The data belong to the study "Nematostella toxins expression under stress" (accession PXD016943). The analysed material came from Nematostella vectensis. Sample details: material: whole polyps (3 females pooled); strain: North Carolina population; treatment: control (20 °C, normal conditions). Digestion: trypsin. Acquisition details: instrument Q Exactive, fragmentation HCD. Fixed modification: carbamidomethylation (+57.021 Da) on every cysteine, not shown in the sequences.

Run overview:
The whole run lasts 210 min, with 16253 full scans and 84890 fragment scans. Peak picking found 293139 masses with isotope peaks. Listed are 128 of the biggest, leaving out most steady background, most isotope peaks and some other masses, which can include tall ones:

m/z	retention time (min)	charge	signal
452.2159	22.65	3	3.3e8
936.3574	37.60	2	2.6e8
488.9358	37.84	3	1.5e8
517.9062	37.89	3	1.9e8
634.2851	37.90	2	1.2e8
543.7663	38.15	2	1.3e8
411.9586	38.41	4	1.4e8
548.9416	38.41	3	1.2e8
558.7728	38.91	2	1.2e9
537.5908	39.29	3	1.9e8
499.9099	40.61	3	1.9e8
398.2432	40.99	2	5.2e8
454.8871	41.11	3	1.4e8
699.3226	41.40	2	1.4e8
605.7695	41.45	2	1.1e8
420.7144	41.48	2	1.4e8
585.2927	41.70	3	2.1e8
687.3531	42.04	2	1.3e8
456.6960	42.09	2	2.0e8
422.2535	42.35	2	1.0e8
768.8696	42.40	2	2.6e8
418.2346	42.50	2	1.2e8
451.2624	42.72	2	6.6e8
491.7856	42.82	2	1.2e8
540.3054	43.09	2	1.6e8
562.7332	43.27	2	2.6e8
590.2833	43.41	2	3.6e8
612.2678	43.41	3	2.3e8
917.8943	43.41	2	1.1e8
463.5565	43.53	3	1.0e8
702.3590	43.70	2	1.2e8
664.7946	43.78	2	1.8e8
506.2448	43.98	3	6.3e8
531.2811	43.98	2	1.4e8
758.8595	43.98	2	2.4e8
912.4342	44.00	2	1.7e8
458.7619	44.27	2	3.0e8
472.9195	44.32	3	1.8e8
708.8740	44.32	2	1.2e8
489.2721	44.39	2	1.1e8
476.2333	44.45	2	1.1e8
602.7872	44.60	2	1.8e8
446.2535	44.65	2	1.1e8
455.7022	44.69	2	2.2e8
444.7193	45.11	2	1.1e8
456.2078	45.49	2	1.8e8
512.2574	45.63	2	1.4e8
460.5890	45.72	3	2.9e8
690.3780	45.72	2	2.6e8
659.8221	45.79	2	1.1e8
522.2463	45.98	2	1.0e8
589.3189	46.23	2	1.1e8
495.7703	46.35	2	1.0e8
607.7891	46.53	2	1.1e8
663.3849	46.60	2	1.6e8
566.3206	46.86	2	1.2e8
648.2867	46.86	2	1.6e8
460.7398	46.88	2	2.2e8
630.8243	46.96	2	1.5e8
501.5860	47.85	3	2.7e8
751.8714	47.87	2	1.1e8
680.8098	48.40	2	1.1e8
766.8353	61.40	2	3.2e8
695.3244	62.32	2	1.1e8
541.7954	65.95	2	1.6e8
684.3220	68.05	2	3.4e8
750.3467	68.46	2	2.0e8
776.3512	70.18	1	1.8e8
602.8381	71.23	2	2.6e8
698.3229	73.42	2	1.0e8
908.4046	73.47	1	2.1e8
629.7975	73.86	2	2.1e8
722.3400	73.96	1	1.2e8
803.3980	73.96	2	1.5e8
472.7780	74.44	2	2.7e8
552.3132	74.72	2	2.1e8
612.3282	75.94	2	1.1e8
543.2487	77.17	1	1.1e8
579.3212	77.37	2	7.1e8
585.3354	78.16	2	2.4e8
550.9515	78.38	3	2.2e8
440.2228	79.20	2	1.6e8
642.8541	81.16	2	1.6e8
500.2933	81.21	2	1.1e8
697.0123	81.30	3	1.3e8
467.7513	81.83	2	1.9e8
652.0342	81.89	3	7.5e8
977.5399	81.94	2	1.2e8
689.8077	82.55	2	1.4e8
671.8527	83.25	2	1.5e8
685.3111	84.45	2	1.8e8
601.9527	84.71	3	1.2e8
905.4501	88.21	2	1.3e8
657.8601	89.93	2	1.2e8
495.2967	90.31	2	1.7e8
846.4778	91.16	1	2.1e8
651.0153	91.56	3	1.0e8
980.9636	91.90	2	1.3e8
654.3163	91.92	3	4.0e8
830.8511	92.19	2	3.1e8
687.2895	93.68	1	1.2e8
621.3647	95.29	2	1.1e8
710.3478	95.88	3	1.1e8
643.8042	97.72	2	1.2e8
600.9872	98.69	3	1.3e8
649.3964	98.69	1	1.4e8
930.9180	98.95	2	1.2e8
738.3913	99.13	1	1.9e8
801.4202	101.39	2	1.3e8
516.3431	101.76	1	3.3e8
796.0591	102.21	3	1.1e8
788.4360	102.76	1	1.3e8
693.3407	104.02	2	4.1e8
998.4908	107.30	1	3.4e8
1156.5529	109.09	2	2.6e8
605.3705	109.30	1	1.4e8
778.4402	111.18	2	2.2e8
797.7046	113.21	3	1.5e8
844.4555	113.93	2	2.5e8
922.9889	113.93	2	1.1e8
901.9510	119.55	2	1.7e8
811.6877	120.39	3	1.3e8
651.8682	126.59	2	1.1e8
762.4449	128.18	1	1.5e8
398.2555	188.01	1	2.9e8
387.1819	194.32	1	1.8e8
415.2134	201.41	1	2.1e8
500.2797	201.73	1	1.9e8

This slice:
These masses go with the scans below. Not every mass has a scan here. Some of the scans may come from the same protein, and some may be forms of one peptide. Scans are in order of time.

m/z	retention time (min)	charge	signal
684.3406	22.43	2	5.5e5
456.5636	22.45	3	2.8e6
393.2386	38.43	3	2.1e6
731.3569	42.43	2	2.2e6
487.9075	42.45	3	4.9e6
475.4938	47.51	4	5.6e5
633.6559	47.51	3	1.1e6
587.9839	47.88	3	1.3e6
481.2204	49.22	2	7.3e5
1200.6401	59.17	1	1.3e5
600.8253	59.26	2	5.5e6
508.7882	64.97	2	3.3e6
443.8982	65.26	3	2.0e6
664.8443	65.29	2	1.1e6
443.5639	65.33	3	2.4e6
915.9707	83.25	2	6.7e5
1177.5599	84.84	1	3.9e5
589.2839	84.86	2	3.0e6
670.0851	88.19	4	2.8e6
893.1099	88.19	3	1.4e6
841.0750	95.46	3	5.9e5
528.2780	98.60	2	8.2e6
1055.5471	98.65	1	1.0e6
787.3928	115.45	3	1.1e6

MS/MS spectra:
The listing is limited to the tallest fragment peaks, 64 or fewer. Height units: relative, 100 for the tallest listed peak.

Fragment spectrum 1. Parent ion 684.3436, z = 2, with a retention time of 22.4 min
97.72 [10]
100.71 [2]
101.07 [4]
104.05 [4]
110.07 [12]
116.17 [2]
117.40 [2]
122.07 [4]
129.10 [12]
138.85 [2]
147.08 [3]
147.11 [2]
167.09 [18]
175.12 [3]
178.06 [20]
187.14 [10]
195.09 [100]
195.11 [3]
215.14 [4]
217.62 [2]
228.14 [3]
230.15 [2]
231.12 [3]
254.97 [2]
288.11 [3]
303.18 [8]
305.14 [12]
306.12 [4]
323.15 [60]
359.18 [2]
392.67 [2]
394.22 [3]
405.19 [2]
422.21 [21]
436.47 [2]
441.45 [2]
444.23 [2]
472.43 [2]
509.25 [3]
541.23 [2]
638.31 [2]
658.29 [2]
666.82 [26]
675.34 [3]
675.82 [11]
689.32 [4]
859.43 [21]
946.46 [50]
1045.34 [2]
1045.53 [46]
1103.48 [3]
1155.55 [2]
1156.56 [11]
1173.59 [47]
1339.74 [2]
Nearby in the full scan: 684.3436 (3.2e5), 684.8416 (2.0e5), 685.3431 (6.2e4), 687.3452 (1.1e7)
Suggested sequence: GHQVSGIQEEAGR (confident, 99%)
From: Spectrin beta chain (NEMVEDRAFT_v1g165235, A7S1C0)
Ions assigned:
97.72 [10] ?
100.71 [2] ?
101.07 [4] imm(Q)
104.05 [4] ?
110.07 [12] imm(H)
116.17 [2] ?
117.40 [2] ?
122.07 [4] ?
129.10 [12] ?
138.85 [2] ?
147.08 [3] ?
147.11 [2] ?
167.09 [18] a2
175.12 [3] y1
178.06 [20] ?
187.14 [10] ?
195.09 [100] b2
195.11 [3] ?
215.14 [4] ?
217.62 [2] ?
228.14 [3] internal-QV
230.15 [2] ?
231.12 [3] ?
254.97 [2] ?
288.11 [3] ?
303.18 [8] y3
305.14 [12] b3-18
306.12 [4] b3-17
323.15 [60] b3
359.18 [2] ?
392.67 [2] ?
394.22 [3] a4
405.19 [2] b4-17
422.21 [21] b4
436.47 [2] ?
441.45 [2] ?
444.23 [2] ?
472.43 [2] ?
509.25 [3] b5
541.23 [2] ?
638.31 [2] ?
658.29 [2] ?
666.82 [26] ?
675.34 [3] precursor-18^2+
675.82 [11] precursor-17^2+
689.32 [4] y6
859.43 [21] y8
946.46 [50] y9
1045.34 [2] ?
1045.53 [46] y10
1103.48 [3] ?
1155.55 [2] ?
1156.56 [11] y11-17
1173.59 [47] y11
1339.74 [2] ?

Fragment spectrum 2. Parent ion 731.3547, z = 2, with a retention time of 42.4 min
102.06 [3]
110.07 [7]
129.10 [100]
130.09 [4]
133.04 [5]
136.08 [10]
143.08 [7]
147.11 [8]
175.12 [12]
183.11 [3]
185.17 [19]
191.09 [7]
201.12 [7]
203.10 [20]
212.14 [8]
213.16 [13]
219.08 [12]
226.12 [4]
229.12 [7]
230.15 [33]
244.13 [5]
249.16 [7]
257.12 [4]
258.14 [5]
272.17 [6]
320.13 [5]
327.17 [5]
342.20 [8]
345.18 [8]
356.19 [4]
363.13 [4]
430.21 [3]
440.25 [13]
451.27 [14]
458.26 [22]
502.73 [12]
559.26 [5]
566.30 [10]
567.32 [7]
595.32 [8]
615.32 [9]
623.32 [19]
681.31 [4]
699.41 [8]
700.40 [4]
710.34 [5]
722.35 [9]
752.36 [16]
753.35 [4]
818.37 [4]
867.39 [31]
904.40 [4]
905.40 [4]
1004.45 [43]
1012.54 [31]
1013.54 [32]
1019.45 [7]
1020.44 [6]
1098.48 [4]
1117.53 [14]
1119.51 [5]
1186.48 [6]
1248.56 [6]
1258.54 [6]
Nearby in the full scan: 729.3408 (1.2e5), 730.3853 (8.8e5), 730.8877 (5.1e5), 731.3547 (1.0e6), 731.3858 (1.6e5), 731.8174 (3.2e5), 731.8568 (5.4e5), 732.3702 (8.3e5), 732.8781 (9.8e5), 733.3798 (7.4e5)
Suggested sequence: TDKLHDADDLYR (confident, 99%)
From: Spectrin beta chain (NEMVEDRAFT_v1g165235, A7S1C0)
Ions assigned:
102.06 [3] ?
110.07 [7] imm(H)
129.10 [100] ?
130.09 [4] ?
133.04 [5] ?
136.08 [10] imm(Y)
143.08 [7] ?
147.11 [8] ?
175.12 [12] y1
183.11 [3] ?
185.17 [19] ?
191.09 [7] ?
201.12 [7] ?
203.10 [20] ?
212.14 [8] ?
213.16 [13] ?
219.08 [12] ?
226.12 [4] ?
229.12 [7] ?
230.15 [33] ?
244.13 [5] ?
249.16 [7] ?
257.12 [4] ?
258.14 [5] ?
272.17 [6] ?
320.13 [5] ?
327.17 [5] b3-18
342.20 [8] ?
345.18 [8] b3
356.19 [4] ?
363.13 [4] ?
430.21 [3] ?
440.25 [13] b4-18
451.27 [14] y3
458.26 [22] b4
502.73 [12] y8^2+
559.26 [5] ?
566.30 [10] y4
567.32 [7] a5
595.32 [8] b5
615.32 [9] ?
623.32 [19] y10^2+
681.31 [4] ?
699.41 [8] ?
700.40 [4] ?
710.34 [5] b6
722.35 [9] precursor-18^2+
752.36 [16] y6
753.35 [4] ?
818.37 [4] ?
867.39 [31] y7
904.40 [4] ?
905.40 [4] ?
1004.45 [43] y8
1012.54 [31] ?
1013.54 [32] ?
1019.45 [7] ?
1020.44 [6] ?
1098.48 [4] ?
1117.53 [14] y9
1119.51 [5] ?
1186.48 [6] ?
1248.56 [6] ?
1258.54 [6] ?

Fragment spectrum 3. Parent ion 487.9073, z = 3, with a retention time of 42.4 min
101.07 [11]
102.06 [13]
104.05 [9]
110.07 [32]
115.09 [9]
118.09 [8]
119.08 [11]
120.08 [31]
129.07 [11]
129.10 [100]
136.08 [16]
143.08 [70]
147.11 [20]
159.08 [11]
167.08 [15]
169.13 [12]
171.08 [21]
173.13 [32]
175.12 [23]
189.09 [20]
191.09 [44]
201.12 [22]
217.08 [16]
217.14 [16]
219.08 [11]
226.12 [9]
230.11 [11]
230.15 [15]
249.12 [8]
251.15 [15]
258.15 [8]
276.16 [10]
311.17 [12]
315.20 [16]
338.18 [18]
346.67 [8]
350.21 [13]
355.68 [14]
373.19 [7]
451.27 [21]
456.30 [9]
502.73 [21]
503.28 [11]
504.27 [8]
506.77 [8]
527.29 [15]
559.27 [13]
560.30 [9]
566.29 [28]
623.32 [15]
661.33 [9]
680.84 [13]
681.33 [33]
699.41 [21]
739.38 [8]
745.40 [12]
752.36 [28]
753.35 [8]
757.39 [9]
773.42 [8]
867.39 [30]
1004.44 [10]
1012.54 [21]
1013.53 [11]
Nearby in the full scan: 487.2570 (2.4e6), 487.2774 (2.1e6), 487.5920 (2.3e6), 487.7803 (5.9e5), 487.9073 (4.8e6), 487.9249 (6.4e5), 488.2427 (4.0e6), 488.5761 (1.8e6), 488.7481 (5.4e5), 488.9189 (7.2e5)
Same neutral mass as scan 2, in a different charge state and at about the same time. The peaks in common include that scan's y1, y3, y4, y6, y7, y8, y8^2+ and y10^2+.
Suggested sequence: TDKLHDADDLYR (confident, 99%)
From: Spectrin beta chain (NEMVEDRAFT_v1g165235, A7S1C0)
Ions assigned:
101.07 [11] ?
102.06 [13] ?
104.05 [9] ?
110.07 [32] imm(H)
115.09 [9] ?
118.09 [8] ?
119.08 [11] ?
120.08 [31] ?
129.07 [11] ?
129.10 [100] ?
136.08 [16] imm(Y)
143.08 [70] ?
147.11 [20] ?
159.08 [11] ?
167.08 [15] ?
169.13 [12] ?
171.08 [21] ?
173.13 [32] ?
175.12 [23] y1
189.09 [20] a2
191.09 [44] ?
201.12 [22] ?
217.08 [16] b2
217.14 [16] ?
219.08 [11] ?
226.12 [9] ?
230.11 [11] ?
230.15 [15] ?
249.12 [8] ?
251.15 [15] ?
258.15 [8] ?
276.16 [10] ?
311.17 [12] ?
315.20 [16] ?
338.18 [18] y2
346.67 [8] b6-18^2+
350.21 [13] ?
355.68 [14] b6^2+
373.19 [7] ?
451.27 [21] y3
456.30 [9] ?
502.73 [21] y8^2+
503.28 [11] ?
504.27 [8] ?
506.77 [8] ?
527.29 [15] ?
559.27 [13] y9^2+
560.30 [9] ?
566.29 [28] y4
623.32 [15] y10^2+
661.33 [9] ?
680.84 [13] y11^2+
681.33 [33] y5
699.41 [21] ?
739.38 [8] ?
745.40 [12] ?
752.36 [28] y6
753.35 [8] ?
757.39 [9] ?
773.42 [8] ?
867.39 [30] y7
1004.44 [10] y8
1012.54 [21] ?
1013.53 [11] ?

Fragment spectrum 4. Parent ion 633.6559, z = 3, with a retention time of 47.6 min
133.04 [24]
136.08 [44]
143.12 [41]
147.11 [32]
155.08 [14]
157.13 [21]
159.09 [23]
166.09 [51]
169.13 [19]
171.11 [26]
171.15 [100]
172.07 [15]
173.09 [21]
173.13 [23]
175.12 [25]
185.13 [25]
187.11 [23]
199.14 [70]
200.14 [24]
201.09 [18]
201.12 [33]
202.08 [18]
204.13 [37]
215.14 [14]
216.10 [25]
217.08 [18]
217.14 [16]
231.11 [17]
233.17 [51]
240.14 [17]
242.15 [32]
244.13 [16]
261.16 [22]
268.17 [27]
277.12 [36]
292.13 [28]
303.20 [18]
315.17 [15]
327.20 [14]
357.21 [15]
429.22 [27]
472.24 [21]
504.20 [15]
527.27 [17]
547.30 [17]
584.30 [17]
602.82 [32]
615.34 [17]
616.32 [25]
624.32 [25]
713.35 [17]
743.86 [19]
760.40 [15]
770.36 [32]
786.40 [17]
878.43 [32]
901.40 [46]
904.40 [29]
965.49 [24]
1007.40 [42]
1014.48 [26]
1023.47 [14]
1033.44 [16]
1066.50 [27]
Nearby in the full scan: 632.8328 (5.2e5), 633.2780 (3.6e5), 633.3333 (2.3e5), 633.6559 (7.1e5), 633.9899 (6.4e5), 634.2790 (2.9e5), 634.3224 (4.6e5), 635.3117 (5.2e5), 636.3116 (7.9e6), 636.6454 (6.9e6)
Suggested sequence: AKDVSGVEVLMDQHQSR (probable, 90%)
From: Spectrin beta chain (NEMVEDRAFT_v1g165235, A7S1C0)
Ions assigned:
133.04 [24] ?
136.08 [44] ?
143.12 [41] ?
147.11 [32] ?
155.08 [14] ?
157.13 [21] ?
159.09 [23] ?
166.09 [51] ?
169.13 [19] ?
171.11 [26] ?
171.15 [100] ?
172.07 [15] ?
173.09 [21] ?
173.13 [23] ?
175.12 [25] y1
185.13 [25] ?
187.11 [23] ?
199.14 [70] ?
200.14 [24] b2
201.09 [18] ?
201.12 [33] ?
202.08 [18] ?
204.13 [37] ?
215.14 [14] ?
216.10 [25] ?
217.08 [18] ?
217.14 [16] ?
231.11 [17] ?
233.17 [51] ?
240.14 [17] ?
242.15 [32] ?
244.13 [16] ?
261.16 [22] ?
268.17 [27] ?
277.12 [36] ?
292.13 [28] ?
303.20 [18] ?
315.17 [15] b3
327.20 [14] ?
357.21 [15] ?
429.22 [27] ?
472.24 [21] ?
504.20 [15] ?
527.27 [17] y4
547.30 [17] ?
584.30 [17] ?
602.82 [32] ?
615.34 [17] ?
616.32 [25] ?
624.32 [25] ?
713.35 [17] ?
743.86 [19] ?
760.40 [15] ?
770.36 [32] y6
786.40 [17] b8
878.43 [32] ?
901.40 [46] y7
904.40 [29] ?
965.49 [24] ?
1007.40 [42] ?
1014.48 [26] y8
1023.47 [14] ?
1033.44 [16] ?
1066.50 [27] ?

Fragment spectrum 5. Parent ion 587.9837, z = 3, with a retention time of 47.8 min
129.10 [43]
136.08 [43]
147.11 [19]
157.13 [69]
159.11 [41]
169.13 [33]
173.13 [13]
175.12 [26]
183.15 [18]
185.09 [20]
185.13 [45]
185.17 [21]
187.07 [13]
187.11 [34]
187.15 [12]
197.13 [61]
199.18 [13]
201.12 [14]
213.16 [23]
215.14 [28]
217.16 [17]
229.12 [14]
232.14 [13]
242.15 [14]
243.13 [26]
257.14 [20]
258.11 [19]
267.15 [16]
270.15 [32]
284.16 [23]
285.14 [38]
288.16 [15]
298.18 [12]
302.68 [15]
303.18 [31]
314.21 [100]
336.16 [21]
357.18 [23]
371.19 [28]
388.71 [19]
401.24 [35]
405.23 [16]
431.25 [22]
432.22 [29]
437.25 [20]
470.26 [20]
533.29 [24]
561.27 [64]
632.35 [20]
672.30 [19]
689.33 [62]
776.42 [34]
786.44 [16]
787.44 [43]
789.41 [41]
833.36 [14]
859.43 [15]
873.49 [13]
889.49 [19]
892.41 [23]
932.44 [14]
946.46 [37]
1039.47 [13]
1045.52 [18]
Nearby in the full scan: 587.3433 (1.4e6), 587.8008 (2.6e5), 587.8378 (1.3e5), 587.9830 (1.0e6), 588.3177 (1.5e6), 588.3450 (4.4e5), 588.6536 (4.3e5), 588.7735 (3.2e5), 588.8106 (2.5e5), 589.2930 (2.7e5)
Relative to scan 1, this peptide measures about 394.26 Da heavier. The peaks in common include scan 1's y1, y3, y6, y8, y9 and y10.
Suggested sequence: LAPLGHQVSGIQEEAGR (confident, 99%)
From: Spectrin beta chain (NEMVEDRAFT_v1g165235, A7S1C0)
Ions assigned:
129.10 [43] ?
136.08 [43] ?
147.11 [19] ?
157.13 [69] a2
159.11 [41] ?
169.13 [33] ?
173.13 [13] ?
175.12 [26] y1
183.15 [18] ?
185.09 [20] ?
185.13 [45] b2
185.17 [21] ?
187.07 [13] ?
187.11 [34] ?
187.15 [12] ?
197.13 [61] ?
199.18 [13] ?
201.12 [14] ?
213.16 [23] ?
215.14 [28] ?
217.16 [17] ?
229.12 [14] ?
232.14 [13] y2
242.15 [14] ?
243.13 [26] ?
257.14 [20] ?
258.11 [19] internal-EAG
267.15 [16] ?
270.15 [32] ?
284.16 [23] ?
285.14 [38] ?
288.16 [15] ?
298.18 [12] ?
302.68 [15] ?
303.18 [31] y3
314.21 [100] ?
336.16 [21] y6-18^2+
357.18 [23] ?
371.19 [28] internal-IQE
388.71 [19] ?
401.24 [35] ?
405.23 [16] internal-PLGH
431.25 [22] ?
432.22 [29] y4
437.25 [20] ?
470.26 [20] ?
533.29 [24] internal-PLGHQ
561.27 [64] y5
632.35 [20] internal-PLGHQV
672.30 [19] y6-17
689.33 [62] y6
776.42 [34] ?
786.44 [16] ?
787.44 [43] ?
789.41 [41] y15^2+
833.36 [14] ?
859.43 [15] y8
873.49 [13] ?
889.49 [19] ?
892.41 [23] ?
932.44 [14] ?
946.46 [37] y9
1039.47 [13] ?
1045.52 [18] y10

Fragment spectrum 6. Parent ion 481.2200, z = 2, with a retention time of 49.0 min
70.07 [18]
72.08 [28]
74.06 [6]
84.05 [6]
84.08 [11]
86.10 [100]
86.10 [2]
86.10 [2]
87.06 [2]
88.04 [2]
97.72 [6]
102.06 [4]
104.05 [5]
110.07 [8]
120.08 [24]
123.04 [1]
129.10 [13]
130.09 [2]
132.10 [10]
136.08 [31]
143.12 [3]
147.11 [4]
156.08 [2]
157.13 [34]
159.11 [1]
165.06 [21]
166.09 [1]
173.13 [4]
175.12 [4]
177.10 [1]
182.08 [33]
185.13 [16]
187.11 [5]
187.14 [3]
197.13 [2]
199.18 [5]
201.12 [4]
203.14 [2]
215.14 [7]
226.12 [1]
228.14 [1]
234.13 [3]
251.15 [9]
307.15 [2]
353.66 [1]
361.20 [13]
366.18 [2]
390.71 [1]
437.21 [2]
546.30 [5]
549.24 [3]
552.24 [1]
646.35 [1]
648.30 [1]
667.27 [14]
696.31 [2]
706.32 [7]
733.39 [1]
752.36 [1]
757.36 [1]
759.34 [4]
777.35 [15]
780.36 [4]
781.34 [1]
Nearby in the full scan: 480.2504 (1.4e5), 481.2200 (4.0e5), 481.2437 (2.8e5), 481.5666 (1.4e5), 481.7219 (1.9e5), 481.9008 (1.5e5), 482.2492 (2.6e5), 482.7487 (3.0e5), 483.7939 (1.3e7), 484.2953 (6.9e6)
Suggested sequence: LHDADDLY (confident, 98%)
From: Spectrin beta chain (NEMVEDRAFT_v1g165235, A7S1C0)
Ions assigned:
70.07 [18] ?
72.08 [28] ?
74.06 [6] ?
84.05 [6] ?
84.08 [11] ?
86.10 [100] imm(L/I)
86.10 [2] ?
86.10 [2] ?
87.06 [2] ?
88.04 [2] imm(D)
97.72 [6] ?
102.06 [4] ?
104.05 [5] ?
110.07 [8] imm(H)
120.08 [24] ?
123.04 [1] ?
129.10 [13] ?
130.09 [2] ?
132.10 [10] ?
136.08 [31] imm(Y)
143.12 [3] ?
147.11 [4] ?
156.08 [2] ?
157.13 [34] ?
159.11 [1] ?
165.06 [21] ?
166.09 [1] ?
173.13 [4] ?
175.12 [4] ?
177.10 [1] ?
182.08 [33] y1
185.13 [16] ?
187.11 [5] ?
187.14 [3] ?
197.13 [2] ?
199.18 [5] ?
201.12 [4] ?
203.14 [2] ?
215.14 [7] ?
226.12 [1] ?
228.14 [1] ?
234.13 [3] ?
251.15 [9] b2
307.15 [2] ?
353.66 [1] ?
361.20 [13] ?
366.18 [2] b3
390.71 [1] ?
437.21 [2] b4
546.30 [5] ?
549.24 [3] ?
552.24 [1] b5
646.35 [1] ?
648.30 [1] ?
667.27 [14] b6
696.31 [2] ?
706.32 [7] ?
733.39 [1] ?
752.36 [1] a7
757.36 [1] ?
759.34 [4] ?
777.35 [15] ?
780.36 [4] b7
781.34 [1] ?

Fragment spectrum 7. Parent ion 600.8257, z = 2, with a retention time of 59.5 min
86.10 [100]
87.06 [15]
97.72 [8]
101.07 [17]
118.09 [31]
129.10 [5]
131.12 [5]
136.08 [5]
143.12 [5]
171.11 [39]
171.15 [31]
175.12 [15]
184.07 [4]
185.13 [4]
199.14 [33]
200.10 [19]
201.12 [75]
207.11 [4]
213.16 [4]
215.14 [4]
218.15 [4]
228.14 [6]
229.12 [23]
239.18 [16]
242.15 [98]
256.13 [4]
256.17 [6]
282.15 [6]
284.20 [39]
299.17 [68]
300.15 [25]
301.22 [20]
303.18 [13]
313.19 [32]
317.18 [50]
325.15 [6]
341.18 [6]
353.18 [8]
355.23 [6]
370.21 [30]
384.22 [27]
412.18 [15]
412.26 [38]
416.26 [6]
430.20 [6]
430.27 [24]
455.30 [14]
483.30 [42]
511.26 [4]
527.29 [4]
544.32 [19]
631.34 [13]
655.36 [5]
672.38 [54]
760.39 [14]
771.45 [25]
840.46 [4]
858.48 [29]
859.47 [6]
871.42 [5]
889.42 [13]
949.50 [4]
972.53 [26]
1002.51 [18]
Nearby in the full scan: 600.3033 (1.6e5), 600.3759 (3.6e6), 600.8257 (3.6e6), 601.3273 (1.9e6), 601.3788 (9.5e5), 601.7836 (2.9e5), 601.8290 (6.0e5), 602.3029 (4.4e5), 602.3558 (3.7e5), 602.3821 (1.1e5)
Suggested sequence: DLNSVQQLQR (confident, 99%)
From: Spectrin beta chain (NEMVEDRAFT_v1g165235, A7S1C0)
Ions assigned:
86.10 [100] imm(L/I)
87.06 [15] imm(N)
97.72 [8] ?
101.07 [17] imm(Q)
118.09 [31] ?
129.10 [5] ?
131.12 [5] ?
136.08 [5] ?
143.12 [5] ?
171.11 [39] ?
171.15 [31] ?
175.12 [15] y1
184.07 [4] ?
185.13 [4] ?
199.14 [33] ?
200.10 [19] ?
201.12 [75] a2
207.11 [4] ?
213.16 [4] ?
215.14 [4] ?
218.15 [4] ?
228.14 [6] ?
229.12 [23] b2
239.18 [16] ?
242.15 [98] ?
256.13 [4] ?
256.17 [6] ?
282.15 [6] ?
284.20 [39] ?
299.17 [68] ?
300.15 [25] ?
301.22 [20] ?
303.18 [13] y2
313.19 [32] ?
317.18 [50] ?
325.15 [6] b3-18
341.18 [6] ?
353.18 [8] ?
355.23 [6] ?
370.21 [30] internal-QQL
384.22 [27] ?
412.18 [15] b4-18
412.26 [38] ?
416.26 [6] y3
430.20 [6] b4
430.27 [24] ?
455.30 [14] ?
483.30 [42] ?
511.26 [4] b5-18
527.29 [4] y4-17
544.32 [19] y4
631.34 [13] ?
655.36 [5] y5-17
672.38 [54] y5
760.39 [14] ?
771.45 [25] y6
840.46 [4] y7-18
858.48 [29] y7
859.47 [6] ?
871.42 [5] ?
889.42 [13] ?
949.50 [4] ?
972.53 [26] y8
1002.51 [18] ?

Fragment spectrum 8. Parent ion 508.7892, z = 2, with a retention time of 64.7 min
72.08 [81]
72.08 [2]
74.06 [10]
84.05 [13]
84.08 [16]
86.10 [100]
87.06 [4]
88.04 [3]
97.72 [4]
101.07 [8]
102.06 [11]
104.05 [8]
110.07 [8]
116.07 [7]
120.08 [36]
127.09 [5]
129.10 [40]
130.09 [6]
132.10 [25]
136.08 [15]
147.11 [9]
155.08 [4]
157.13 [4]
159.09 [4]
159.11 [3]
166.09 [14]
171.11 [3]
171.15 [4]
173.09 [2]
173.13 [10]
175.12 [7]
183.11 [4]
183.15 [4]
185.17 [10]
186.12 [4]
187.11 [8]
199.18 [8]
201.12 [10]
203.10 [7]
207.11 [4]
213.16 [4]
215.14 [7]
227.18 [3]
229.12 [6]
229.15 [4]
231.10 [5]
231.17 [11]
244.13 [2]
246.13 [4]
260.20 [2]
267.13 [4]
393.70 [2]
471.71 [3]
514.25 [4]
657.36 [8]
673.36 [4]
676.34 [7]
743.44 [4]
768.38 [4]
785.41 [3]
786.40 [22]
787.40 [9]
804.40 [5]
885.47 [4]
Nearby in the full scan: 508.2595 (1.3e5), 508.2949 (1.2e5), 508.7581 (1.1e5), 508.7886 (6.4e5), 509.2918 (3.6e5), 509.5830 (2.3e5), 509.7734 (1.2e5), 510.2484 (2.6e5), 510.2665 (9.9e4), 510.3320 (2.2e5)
Suggested sequence: unassigned

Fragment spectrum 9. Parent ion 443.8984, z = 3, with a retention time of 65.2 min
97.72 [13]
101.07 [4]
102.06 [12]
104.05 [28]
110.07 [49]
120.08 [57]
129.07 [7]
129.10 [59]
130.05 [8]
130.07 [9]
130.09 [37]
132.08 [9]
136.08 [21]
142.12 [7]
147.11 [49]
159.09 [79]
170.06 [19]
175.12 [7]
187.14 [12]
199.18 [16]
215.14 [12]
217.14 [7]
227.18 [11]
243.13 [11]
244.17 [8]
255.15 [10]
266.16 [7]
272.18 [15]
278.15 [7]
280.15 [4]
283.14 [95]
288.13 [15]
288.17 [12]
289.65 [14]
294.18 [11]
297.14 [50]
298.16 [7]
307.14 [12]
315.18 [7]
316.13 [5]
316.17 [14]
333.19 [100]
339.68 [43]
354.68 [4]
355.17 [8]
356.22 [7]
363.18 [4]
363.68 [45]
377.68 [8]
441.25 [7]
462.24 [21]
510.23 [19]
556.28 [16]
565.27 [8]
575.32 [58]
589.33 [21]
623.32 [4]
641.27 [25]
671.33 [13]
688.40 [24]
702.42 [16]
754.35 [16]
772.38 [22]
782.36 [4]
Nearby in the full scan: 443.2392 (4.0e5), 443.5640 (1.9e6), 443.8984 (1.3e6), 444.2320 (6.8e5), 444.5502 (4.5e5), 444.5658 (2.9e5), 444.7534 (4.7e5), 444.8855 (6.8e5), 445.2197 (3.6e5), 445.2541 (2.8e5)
Suggested sequence: HKDEMLLEWK with an M+1 precursor (confident, 99%)
From: Spectrin beta chain (NEMVEDRAFT_v1g165235, A7S1C0)
Ions assigned:
97.72 [13] ?
101.07 [4] ?
102.06 [12] imm(E)
104.05 [28] imm(M)
110.07 [49] imm(H)
120.08 [57] ?
129.07 [7] ?
129.10 [59] y1-18
130.05 [8] ?
130.07 [9] ?
130.09 [37] y1-17
132.08 [9] ?
136.08 [21] ?
142.12 [7] ?
147.11 [49] y1
159.09 [79] imm(W)
170.06 [19] ?
175.12 [7] ?
187.14 [12] ?
199.18 [16] internal-LL-28
215.14 [12] internal-LE-28
217.14 [7] ?
227.18 [11] internal-LL
243.13 [11] internal-LE
244.17 [8] ?
255.15 [10] ?
266.16 [7] b2
272.18 [15] ?
278.15 [7] ?
280.15 [4] ?
283.14 [95] ?
288.13 [15] internal-EW-28
288.17 [12] ?
289.65 [14] ?
294.18 [11] ?
297.14 [50] ?
298.16 [7] ?
307.14 [12] ?
315.18 [7] y2-18
316.13 [5] internal-EW
316.17 [14] y2-17
333.19 [100] y2
339.68 [43] ?
354.68 [4] ?
355.17 [8] ?
356.22 [7] internal-LLE
363.18 [4] b3-18
363.68 [45] ?
377.68 [8] b6^2+
441.25 [7] ?
462.24 [21] y3
510.23 [19] b4
556.28 [16] ?
565.27 [8] ?
575.32 [58] y4
589.33 [21] ?
623.32 [4] ?
641.27 [25] b5
671.33 [13] ?
688.40 [24] y5
702.42 [16] ?
754.35 [16] b6
772.38 [22] ?
782.36 [4] ?

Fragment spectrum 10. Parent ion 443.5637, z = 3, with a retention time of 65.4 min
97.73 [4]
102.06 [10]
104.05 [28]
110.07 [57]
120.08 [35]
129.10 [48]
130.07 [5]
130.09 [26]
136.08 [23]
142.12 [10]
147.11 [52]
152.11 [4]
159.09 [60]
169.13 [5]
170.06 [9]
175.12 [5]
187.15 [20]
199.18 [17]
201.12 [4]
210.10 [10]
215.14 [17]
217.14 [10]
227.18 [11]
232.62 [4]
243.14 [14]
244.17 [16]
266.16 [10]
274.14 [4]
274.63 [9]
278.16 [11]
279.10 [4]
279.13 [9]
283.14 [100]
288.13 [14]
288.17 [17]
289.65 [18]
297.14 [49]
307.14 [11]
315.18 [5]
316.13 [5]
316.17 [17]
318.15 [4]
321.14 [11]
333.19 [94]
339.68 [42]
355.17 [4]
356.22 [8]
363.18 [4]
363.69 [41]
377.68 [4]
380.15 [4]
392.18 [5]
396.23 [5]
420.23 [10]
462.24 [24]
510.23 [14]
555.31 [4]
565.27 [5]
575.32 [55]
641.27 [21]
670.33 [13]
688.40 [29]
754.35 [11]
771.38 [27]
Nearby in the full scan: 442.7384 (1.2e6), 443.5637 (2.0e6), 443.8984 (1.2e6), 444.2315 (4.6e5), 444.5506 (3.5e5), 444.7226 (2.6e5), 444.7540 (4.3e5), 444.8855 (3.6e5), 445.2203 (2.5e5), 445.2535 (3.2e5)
Suggested sequence: HKDEMLLEWK (confident, 99%)
From: Spectrin beta chain (NEMVEDRAFT_v1g165235, A7S1C0)
Ions assigned:
97.73 [4] ?
102.06 [10] imm(E)
104.05 [28] imm(M)
110.07 [57] imm(H)
120.08 [35] ?
129.10 [48] y1-18
130.07 [5] ?
130.09 [26] y1-17
136.08 [23] ?
142.12 [10] ?
147.11 [52] y1
152.11 [4] ?
159.09 [60] imm(W)
169.13 [5] ?
170.06 [9] ?
175.12 [5] ?
187.15 [20] ?
199.18 [17] internal-LL-28
201.12 [4] ?
210.10 [10] ?
215.14 [17] internal-LE-28
217.14 [10] ?
227.18 [11] internal-LL
232.62 [4] ?
243.14 [14] internal-LE
244.17 [16] ?
266.16 [10] b2
274.14 [4] ?
274.63 [9] ?
278.16 [11] ?
279.10 [4] ?
279.13 [9] ?
283.14 [100] ?
288.13 [14] internal-EW-28
288.17 [17] ?
289.65 [18] ?
297.14 [49] ?
307.14 [11] ?
315.18 [5] y2-18
316.13 [5] internal-EW
316.17 [17] y2-17
318.15 [4] ?
321.14 [11] b5^2+
333.19 [94] y2
339.68 [42] ?
355.17 [4] ?
356.22 [8] internal-LLE
363.18 [4] b3-18
363.69 [41] ?
377.68 [4] b6^2+
380.15 [4] ?
392.18 [5] ?
396.23 [5] ?
420.23 [10] ?
462.24 [24] y3
510.23 [14] b4
555.31 [4] ?
565.27 [5] ?
575.32 [55] y4
641.27 [21] b5
670.33 [13] ?
688.40 [29] y5
754.35 [11] b6
771.38 [27] ?

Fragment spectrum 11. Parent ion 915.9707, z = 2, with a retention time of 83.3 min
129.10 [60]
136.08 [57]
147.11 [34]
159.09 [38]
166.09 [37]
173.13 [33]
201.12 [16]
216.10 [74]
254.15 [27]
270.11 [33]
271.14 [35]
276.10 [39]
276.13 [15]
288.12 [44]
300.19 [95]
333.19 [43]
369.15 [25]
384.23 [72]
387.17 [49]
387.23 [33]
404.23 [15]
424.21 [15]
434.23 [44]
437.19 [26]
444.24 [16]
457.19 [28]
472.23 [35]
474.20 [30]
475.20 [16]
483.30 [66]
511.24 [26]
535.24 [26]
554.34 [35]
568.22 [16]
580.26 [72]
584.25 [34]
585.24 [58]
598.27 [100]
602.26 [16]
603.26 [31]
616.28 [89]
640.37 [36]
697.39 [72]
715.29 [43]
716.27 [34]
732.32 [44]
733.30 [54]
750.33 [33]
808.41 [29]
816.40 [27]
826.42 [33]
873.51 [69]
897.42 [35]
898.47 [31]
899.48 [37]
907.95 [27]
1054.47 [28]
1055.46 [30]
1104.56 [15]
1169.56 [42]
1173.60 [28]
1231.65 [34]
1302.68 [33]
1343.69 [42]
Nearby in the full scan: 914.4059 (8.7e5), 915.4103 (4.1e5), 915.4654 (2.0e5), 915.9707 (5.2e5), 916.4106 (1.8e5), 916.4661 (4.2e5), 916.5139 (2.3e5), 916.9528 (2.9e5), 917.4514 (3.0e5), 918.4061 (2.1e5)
Suggested sequence: ASEIQAKEDEVVQAWK (likely, 75%)
From: Spectrin beta chain (NEMVEDRAFT_v1g165235, A7S1C0), if the peptide is right
Ions assigned:
129.10 [60] y1-18
136.08 [57] ?
147.11 [34] y1
159.09 [38] imm(W)
166.09 [37] ?
173.13 [33] ?
201.12 [16] ?
216.10 [74] ?
254.15 [27] ?
270.11 [33] b3-18
271.14 [35] ?
276.10 [39] ?
276.13 [15] ?
288.12 [44] b3
300.19 [95] ?
333.19 [43] y2
369.15 [25] ?
384.23 [72] ?
387.17 [49] ?
387.23 [33] ?
404.23 [15] y3
424.21 [15] ?
434.23 [44] ?
437.19 [26] ?
444.24 [16] ?
457.19 [28] ?
472.23 [35] ?
474.20 [30] ?
475.20 [16] ?
483.30 [66] ?
511.24 [26] ?
535.24 [26] ?
554.34 [35] ?
568.22 [16] ?
580.26 [72] ?
584.25 [34] ?
585.24 [58] ?
598.27 [100] ?
602.26 [16] ?
603.26 [31] ?
616.28 [89] ?
640.37 [36] ?
697.39 [72] ?
715.29 [43] ?
716.27 [34] ?
732.32 [44] ?
733.30 [54] ?
750.33 [33] ?
808.41 [29] ?
816.40 [27] ?
826.42 [33] ?
873.51 [69] ?
897.42 [35] ?
898.47 [31] ?
899.48 [37] ?
907.95 [27] ?
1054.47 [28] ?
1055.46 [30] ?
1104.56 [15] ?
1169.56 [42] ?
1173.60 [28] ?
1231.65 [34] y10
1302.68 [33] y11
1343.69 [42] ?

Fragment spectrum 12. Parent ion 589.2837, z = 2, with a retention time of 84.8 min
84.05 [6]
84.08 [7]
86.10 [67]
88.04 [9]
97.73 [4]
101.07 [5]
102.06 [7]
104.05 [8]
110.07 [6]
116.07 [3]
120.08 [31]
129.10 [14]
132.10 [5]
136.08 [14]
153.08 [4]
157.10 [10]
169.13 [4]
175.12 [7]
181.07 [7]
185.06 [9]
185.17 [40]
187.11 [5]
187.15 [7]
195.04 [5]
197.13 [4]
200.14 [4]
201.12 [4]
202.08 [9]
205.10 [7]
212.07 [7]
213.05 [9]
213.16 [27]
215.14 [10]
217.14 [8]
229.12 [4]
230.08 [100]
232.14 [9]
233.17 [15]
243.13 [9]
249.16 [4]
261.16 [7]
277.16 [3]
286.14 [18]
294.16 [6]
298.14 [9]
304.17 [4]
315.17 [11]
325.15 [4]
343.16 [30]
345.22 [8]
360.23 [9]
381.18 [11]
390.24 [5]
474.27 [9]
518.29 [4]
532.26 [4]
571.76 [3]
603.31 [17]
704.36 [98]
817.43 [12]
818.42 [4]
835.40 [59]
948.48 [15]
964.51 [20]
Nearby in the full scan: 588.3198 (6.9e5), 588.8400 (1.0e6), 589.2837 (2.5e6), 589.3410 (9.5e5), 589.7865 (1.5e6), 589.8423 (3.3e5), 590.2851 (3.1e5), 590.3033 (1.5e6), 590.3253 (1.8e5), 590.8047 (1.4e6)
Suggested sequence: DNLMTEELGR (confident, 99%)
From: Spectrin beta chain (NEMVEDRAFT_v1g165235, A7S1C0)
Ions assigned:
84.05 [6] imm(E-18)
84.08 [7] ?
86.10 [67] imm(L/I)
88.04 [9] a1
97.73 [4] ?
101.07 [5] ?
102.06 [7] imm(E)
104.05 [8] imm(M)
110.07 [6] ?
116.07 [3] ?
120.08 [31] ?
129.10 [14] ?
132.10 [5] ?
136.08 [14] ?
153.08 [4] ?
157.10 [10] ?
169.13 [4] ?
175.12 [7] y1
181.07 [7] ?
185.06 [9] ?
185.17 [40] ?
187.11 [5] ?
187.15 [7] ?
195.04 [5] ?
197.13 [4] ?
200.14 [4] ?
201.12 [4] ?
202.08 [9] a2
205.10 [7] ?
212.07 [7] b2-18
213.05 [9] b2-17
213.16 [27] ?
215.14 [10] internal-EL-28
217.14 [8] ?
229.12 [4] ?
230.08 [100] b2
232.14 [9] y2
233.17 [15] ?
243.13 [9] internal-EL
249.16 [4] ?
261.16 [7] ?
277.16 [3] ?
286.14 [18] ?
294.16 [6] ?
298.14 [9] ?
304.17 [4] ?
315.17 [11] a3
325.15 [4] b3-18
343.16 [30] b3
345.22 [8] y3
360.23 [9] ?
381.18 [11] ?
390.24 [5] ?
474.27 [9] y4
518.29 [4] ?
532.26 [4] ?
571.76 [3] ?
603.31 [17] y5
704.36 [98] y6
817.43 [12] ?
818.42 [4] ?
835.40 [59] y7
948.48 [15] y8
964.51 [20] ?

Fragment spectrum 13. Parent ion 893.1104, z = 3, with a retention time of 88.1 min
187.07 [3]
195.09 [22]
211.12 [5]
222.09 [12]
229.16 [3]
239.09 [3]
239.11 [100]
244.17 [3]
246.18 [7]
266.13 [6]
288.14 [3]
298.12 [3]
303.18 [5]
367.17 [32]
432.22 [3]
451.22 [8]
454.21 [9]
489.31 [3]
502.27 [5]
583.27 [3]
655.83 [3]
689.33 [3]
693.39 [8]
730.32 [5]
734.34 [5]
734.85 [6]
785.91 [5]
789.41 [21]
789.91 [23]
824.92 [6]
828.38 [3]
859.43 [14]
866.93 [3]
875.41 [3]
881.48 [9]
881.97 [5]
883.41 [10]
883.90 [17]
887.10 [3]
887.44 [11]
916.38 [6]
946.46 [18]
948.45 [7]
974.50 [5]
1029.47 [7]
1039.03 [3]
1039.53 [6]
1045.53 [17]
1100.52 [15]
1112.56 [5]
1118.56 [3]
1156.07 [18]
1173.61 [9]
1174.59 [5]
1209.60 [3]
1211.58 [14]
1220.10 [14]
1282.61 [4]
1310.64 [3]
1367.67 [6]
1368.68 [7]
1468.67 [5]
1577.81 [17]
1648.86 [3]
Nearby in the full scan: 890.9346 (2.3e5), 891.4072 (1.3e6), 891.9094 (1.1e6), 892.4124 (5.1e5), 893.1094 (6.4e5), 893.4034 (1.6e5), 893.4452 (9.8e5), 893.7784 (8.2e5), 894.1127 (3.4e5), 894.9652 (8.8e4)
Compared with scan 5, the neutral mass is about 915.38 Da heavier. The peaks in common include that scan's y3, y4, y6, y8, y9, y10 and y15^2+. Moved by the same mass: scan 5's b2 to 1100.52 (b10 here).
Suggested sequence: THQSFEADLAPLGHQVSGIQEEAGR (confident, 99%)
From: Spectrin beta chain (NEMVEDRAFT_v1g165235, A7S1C0)
Ions assigned:
187.07 [3] internal-AD
195.09 [22] internal-GH
211.12 [5] a2
222.09 [12] ?
229.16 [3] ?
239.09 [3] ?
239.11 [100] b2
244.17 [3] ?
246.18 [7] ?
266.13 [6] internal-HQ
288.14 [3] ?
298.12 [3] ?
303.18 [5] y3
367.17 [32] b3
432.22 [3] y4
451.22 [8] ?
454.21 [9] b4
489.31 [3] ?
502.27 [5] ?
583.27 [3] b5-18
655.83 [3] b12^2+
689.33 [3] y6
693.39 [8] ?
730.32 [5] b6
734.34 [5] ?
734.85 [6] ?
785.91 [5] ?
789.41 [21] y15^2+
789.91 [23] y15^2+ isotope
824.92 [6] y16^2+
828.38 [3] ?
859.43 [14] y8
866.93 [3] ?
875.41 [3] ?
881.48 [9] y17^2+
881.97 [5] ?
883.41 [10] ?
883.90 [17] ?
887.10 [3] precursor-18^3+
887.44 [11] precursor-17^3+
916.38 [6] b8
946.46 [18] y9
948.45 [7] ?
974.50 [5] y19^2+
1029.47 [7] b9
1039.03 [3] y20^2+
1039.53 [6] y20^2+ isotope
1045.53 [17] y10
1100.52 [15] b10
1112.56 [5] y21^2+
1118.56 [3] ?
1156.07 [18] y22^2+
1173.61 [9] y11
1174.59 [5] ?
1209.60 [3] ?
1211.58 [14] y23-17^2+
1220.10 [14] y23^2+
1282.61 [4] ?
1310.64 [3] b12
1367.67 [6] b13
1368.68 [7] b13 isotope
1468.67 [5] ?
1577.81 [17] y15
1648.86 [3] y16

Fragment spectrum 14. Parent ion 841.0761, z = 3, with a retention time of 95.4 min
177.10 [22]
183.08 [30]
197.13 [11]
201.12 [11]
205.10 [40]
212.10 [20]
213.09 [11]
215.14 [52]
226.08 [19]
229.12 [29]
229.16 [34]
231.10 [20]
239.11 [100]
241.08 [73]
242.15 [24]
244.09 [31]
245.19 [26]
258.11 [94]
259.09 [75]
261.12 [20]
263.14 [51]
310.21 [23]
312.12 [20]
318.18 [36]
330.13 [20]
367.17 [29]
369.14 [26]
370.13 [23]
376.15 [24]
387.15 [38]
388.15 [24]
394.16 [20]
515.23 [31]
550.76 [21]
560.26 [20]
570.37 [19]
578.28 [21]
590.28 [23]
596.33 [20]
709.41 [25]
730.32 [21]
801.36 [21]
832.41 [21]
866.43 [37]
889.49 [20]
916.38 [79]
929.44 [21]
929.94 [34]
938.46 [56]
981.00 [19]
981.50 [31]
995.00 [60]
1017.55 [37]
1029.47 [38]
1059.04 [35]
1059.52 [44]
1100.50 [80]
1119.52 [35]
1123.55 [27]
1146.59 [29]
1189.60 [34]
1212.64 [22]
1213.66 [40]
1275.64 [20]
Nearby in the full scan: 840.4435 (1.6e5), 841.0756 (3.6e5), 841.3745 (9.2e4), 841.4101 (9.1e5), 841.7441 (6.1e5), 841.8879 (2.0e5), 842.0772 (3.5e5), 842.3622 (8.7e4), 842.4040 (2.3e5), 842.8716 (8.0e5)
Compared with scan 13, the neutral mass is about 156.10 Da lighter. The peaks in common include scan 13's b2, b3, b6, b8, b9 and b10.
Suggested sequence: THQSFEADLAPLGHQVSGIQEEAG (confident, 99%)
From: Spectrin beta chain (NEMVEDRAFT_v1g165235, A7S1C0)
Ions assigned:
177.10 [22] ?
183.08 [30] ?
197.13 [11] ?
201.12 [11] ?
205.10 [40] ?
212.10 [20] ?
213.09 [11] ?
215.14 [52] ?
226.08 [19] ?
229.12 [29] ?
229.16 [34] ?
231.10 [20] ?
239.11 [100] b2
241.08 [73] ?
242.15 [24] ?
244.09 [31] ?
245.19 [26] ?
258.11 [94] y3-18
259.09 [75] ?
261.12 [20] ?
263.14 [51] ?
310.21 [23] ?
312.12 [20] internal-EEA-18
318.18 [36] ?
330.13 [20] internal-EEA
367.17 [29] b3
369.14 [26] ?
370.13 [23] ?
376.15 [24] ?
387.15 [38] y4-18
388.15 [24] ?
394.16 [20] ?
515.23 [31] b9^2+
550.76 [21] b10^2+
560.26 [20] ?
570.37 [19] ?
578.28 [21] ?
590.28 [23] b11-18^2+
596.33 [20] ?
709.41 [25] ?
730.32 [21] b6
801.36 [21] b7
832.41 [21] ?
866.43 [37] b16^2+
889.49 [20] ?
916.38 [79] b8
929.44 [21] b18-18^2+
929.94 [34] b18-17^2+
938.46 [56] b18^2+
981.00 [19] ?
981.50 [31] ?
995.00 [60] b19^2+
1017.55 [37] ?
1029.47 [38] b9
1059.04 [35] b20^2+
1059.52 [44] ?
1100.50 [80] b10
1119.52 [35] ?
1123.55 [27] b21^2+
1146.59 [29] ?
1189.60 [34] ?
1212.64 [22] ?
1213.66 [40] ?
1275.64 [20] ?

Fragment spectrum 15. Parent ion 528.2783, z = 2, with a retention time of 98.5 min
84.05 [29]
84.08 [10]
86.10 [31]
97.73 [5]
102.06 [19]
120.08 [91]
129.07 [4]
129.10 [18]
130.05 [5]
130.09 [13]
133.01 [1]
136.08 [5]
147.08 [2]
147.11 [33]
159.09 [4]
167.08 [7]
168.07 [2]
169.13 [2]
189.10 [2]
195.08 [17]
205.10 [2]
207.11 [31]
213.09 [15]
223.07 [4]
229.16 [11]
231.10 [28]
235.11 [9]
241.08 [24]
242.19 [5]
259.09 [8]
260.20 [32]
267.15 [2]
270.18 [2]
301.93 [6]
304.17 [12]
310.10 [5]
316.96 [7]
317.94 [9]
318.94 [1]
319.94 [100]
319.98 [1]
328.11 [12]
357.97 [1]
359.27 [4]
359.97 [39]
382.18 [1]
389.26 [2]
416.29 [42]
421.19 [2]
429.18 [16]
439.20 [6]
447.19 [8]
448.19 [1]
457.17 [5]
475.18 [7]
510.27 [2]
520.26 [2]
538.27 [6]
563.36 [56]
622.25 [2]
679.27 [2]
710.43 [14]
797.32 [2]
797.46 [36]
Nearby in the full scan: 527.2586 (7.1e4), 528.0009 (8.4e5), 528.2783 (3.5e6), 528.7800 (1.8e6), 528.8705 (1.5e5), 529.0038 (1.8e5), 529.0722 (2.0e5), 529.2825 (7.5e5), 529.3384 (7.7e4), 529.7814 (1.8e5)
Suggested sequence: EESFFGVIK (confident, 99%)
From: Spectrin beta chain (NEMVEDRAFT_v1g165235, A7S1C0)
Ions assigned:
84.05 [29] imm(E-18)
84.08 [10] imm(K-17)
86.10 [31] imm(L/I)
97.73 [5] ?
102.06 [19] a1
120.08 [91] imm(F)
129.07 [4] ?
129.10 [18] y1-18
130.05 [5] ?
130.09 [13] y1-17
133.01 [1] ?
136.08 [5] ?
147.08 [2] ?
147.11 [33] y1
159.09 [4] ?
167.08 [7] ?
168.07 [2] ?
169.13 [2] ?
189.10 [2] ?
195.08 [17] ?
205.10 [2] internal-FG
207.11 [31] internal-SF-28
213.09 [15] ?
223.07 [4] ?
229.16 [11] ?
231.10 [28] a2
235.11 [9] internal-SF
241.08 [24] b2-18
242.19 [5] y2-18
259.09 [8] b2
260.20 [32] y2
267.15 [2] ?
270.18 [2] internal-GVI
301.93 [6] ?
304.17 [12] internal-FGV
310.10 [5] ?
316.96 [7] ?
317.94 [9] ?
318.94 [1] ?
319.94 [100] ?
319.98 [1] ?
328.11 [12] b3-18
357.97 [1] ?
359.27 [4] y3
359.97 [39] ?
382.18 [1] internal-SFF
389.26 [2] ?
416.29 [42] y4
421.19 [2] ?
429.18 [16] ?
439.20 [6] internal-SFFG
447.19 [8] ?
448.19 [1] ?
457.17 [5] ?
475.18 [7] b4-18
510.27 [2] ?
520.26 [2] ?
538.27 [6] ?
563.36 [56] y5
622.25 [2] b5-18
679.27 [2] ?
710.43 [14] y6
797.32 [2] ?
797.46 [36] y7

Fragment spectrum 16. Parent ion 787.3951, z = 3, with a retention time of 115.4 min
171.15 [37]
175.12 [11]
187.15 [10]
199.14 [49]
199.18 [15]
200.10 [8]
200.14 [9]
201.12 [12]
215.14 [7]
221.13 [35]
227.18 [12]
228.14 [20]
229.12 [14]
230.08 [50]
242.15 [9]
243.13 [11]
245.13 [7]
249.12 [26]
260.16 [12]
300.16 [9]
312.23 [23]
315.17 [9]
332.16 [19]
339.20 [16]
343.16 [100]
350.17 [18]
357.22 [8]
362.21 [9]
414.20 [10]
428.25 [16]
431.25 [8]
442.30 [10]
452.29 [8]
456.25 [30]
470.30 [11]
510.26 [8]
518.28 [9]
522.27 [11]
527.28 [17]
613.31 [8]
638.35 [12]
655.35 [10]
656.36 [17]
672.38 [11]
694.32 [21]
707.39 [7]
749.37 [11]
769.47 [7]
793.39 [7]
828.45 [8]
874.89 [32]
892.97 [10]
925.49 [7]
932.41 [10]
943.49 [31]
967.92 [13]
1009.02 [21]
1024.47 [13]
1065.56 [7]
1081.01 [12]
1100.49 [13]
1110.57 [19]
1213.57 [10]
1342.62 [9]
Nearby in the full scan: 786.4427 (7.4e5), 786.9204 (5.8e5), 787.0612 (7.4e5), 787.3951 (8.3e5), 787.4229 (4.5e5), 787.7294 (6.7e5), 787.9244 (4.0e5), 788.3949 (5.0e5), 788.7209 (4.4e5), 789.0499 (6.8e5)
Suggested sequence: DNLMTEELGRDLNSVQQLQR with an M+1 precursor (probable, 90%)
From: Spectrin beta chain (NEMVEDRAFT_v1g165235, A7S1C0)
Ions assigned:
171.15 [37] ?
175.12 [11] y1
187.15 [10] ?
199.14 [49] ?
199.18 [15] ?
200.10 [8] ?
200.14 [9] ?
201.12 [12] ?
215.14 [7] ?
221.13 [35] ?
227.18 [12] ?
228.14 [20] ?
229.12 [14] ?
230.08 [50] b2
242.15 [9] ?
243.13 [11] ?
245.13 [7] ?
249.12 [26] ?
260.16 [12] ?
300.16 [9] internal-ELG
312.23 [23] ?
315.17 [9] a3
332.16 [19] ?
339.20 [16] ?
343.16 [100] b3
350.17 [18] ?
357.22 [8] ?
362.21 [9] ?
414.20 [10] ?
428.25 [16] ?
431.25 [8] ?
442.30 [10] ?
452.29 [8] ?
456.25 [30] ?
470.30 [11] ?
510.26 [8] ?
518.28 [9] ?
522.27 [11] ?
527.28 [17] ?
613.31 [8] ?
638.35 [12] ?
655.35 [10] ?
656.36 [17] ?
672.38 [11] y5
694.32 [21] ?
707.39 [7] y12^2+
749.37 [11] ?
769.47 [7] ?
793.39 [7] ?
828.45 [8] y14^2+
874.89 [32] ?
892.97 [10] y15^2+
925.49 [7] ?
932.41 [10] ?
943.49 [31] y16^2+
967.92 [13] ?
1009.02 [21] y17^2+
1024.47 [13] ?
1065.56 [7] y18^2+
1081.01 [12] ?
1100.49 [13] ?
1110.57 [19] ?
1213.57 [10] ?
1342.62 [9] ?

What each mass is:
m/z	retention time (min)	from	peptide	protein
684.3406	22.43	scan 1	GHQVSGIQEEAGR	Spectrin beta chain (A7S1C0)
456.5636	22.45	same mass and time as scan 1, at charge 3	GHQVSGIQEEAGR	Spectrin beta chain (A7S1C0)
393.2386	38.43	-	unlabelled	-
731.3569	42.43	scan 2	TDKLHDADDLYR	Spectrin beta chain (A7S1C0)
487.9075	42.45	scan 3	TDKLHDADDLYR	Spectrin beta chain (A7S1C0)
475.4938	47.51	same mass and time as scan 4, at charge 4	AKDVSGVEVLMDQHQSR	Spectrin beta chain (A7S1C0)
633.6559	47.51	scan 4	AKDVSGVEVLMDQHQSR	Spectrin beta chain (A7S1C0)
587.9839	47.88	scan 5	LAPLGHQVSGIQEEAGR	Spectrin beta chain (A7S1C0)
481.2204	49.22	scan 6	LHDADDLY	Spectrin beta chain (A7S1C0)
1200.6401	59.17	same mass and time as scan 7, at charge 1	DLNSVQQLQR	Spectrin beta chain (A7S1C0)
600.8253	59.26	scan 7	DLNSVQQLQR	Spectrin beta chain (A7S1C0)
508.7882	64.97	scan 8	unlabelled	-
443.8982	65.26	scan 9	HKDEMLLEWK with an M+1 precursor	Spectrin beta chain (A7S1C0)
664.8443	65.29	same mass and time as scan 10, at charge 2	HKDEMLLEWK	Spectrin beta chain (A7S1C0)
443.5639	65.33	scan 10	HKDEMLLEWK	Spectrin beta chain (A7S1C0)
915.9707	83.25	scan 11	ASEIQAKEDEVVQAWK (uncertain)	Spectrin beta chain (A7S1C0), if the peptide is right
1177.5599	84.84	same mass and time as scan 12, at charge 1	DNLMTEELGR	Spectrin beta chain (A7S1C0)
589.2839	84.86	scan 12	DNLMTEELGR	Spectrin beta chain (A7S1C0)
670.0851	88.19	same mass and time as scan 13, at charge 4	THQSFEADLAPLGHQVSGIQEEAGR	Spectrin beta chain (A7S1C0)
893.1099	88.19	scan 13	THQSFEADLAPLGHQVSGIQEEAGR	Spectrin beta chain (A7S1C0)
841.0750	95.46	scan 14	THQSFEADLAPLGHQVSGIQEEAG	Spectrin beta chain (A7S1C0)
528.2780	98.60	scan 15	EESFFGVIK	Spectrin beta chain (A7S1C0)
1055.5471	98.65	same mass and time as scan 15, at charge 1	EESFFGVIK	Spectrin beta chain (A7S1C0)
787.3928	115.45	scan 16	DNLMTEELGRDLNSVQQLQR with an M+1 precursor	Spectrin beta chain (A7S1C0)

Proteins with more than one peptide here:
- Scans 1, 2, 3, 4, 5, 6, 7, 9, 10, 12, 13, 14, 15 and 16: 12 peptides of Spectrin beta chain (NEMVEDRAFT_v1g165235, A7S1C0). These scans cover residues 1805-1849, 1884-1895, 1920-1936, 1944-1952 and 1978-1987 of its 2297 residues. Scan 11 may belong here too.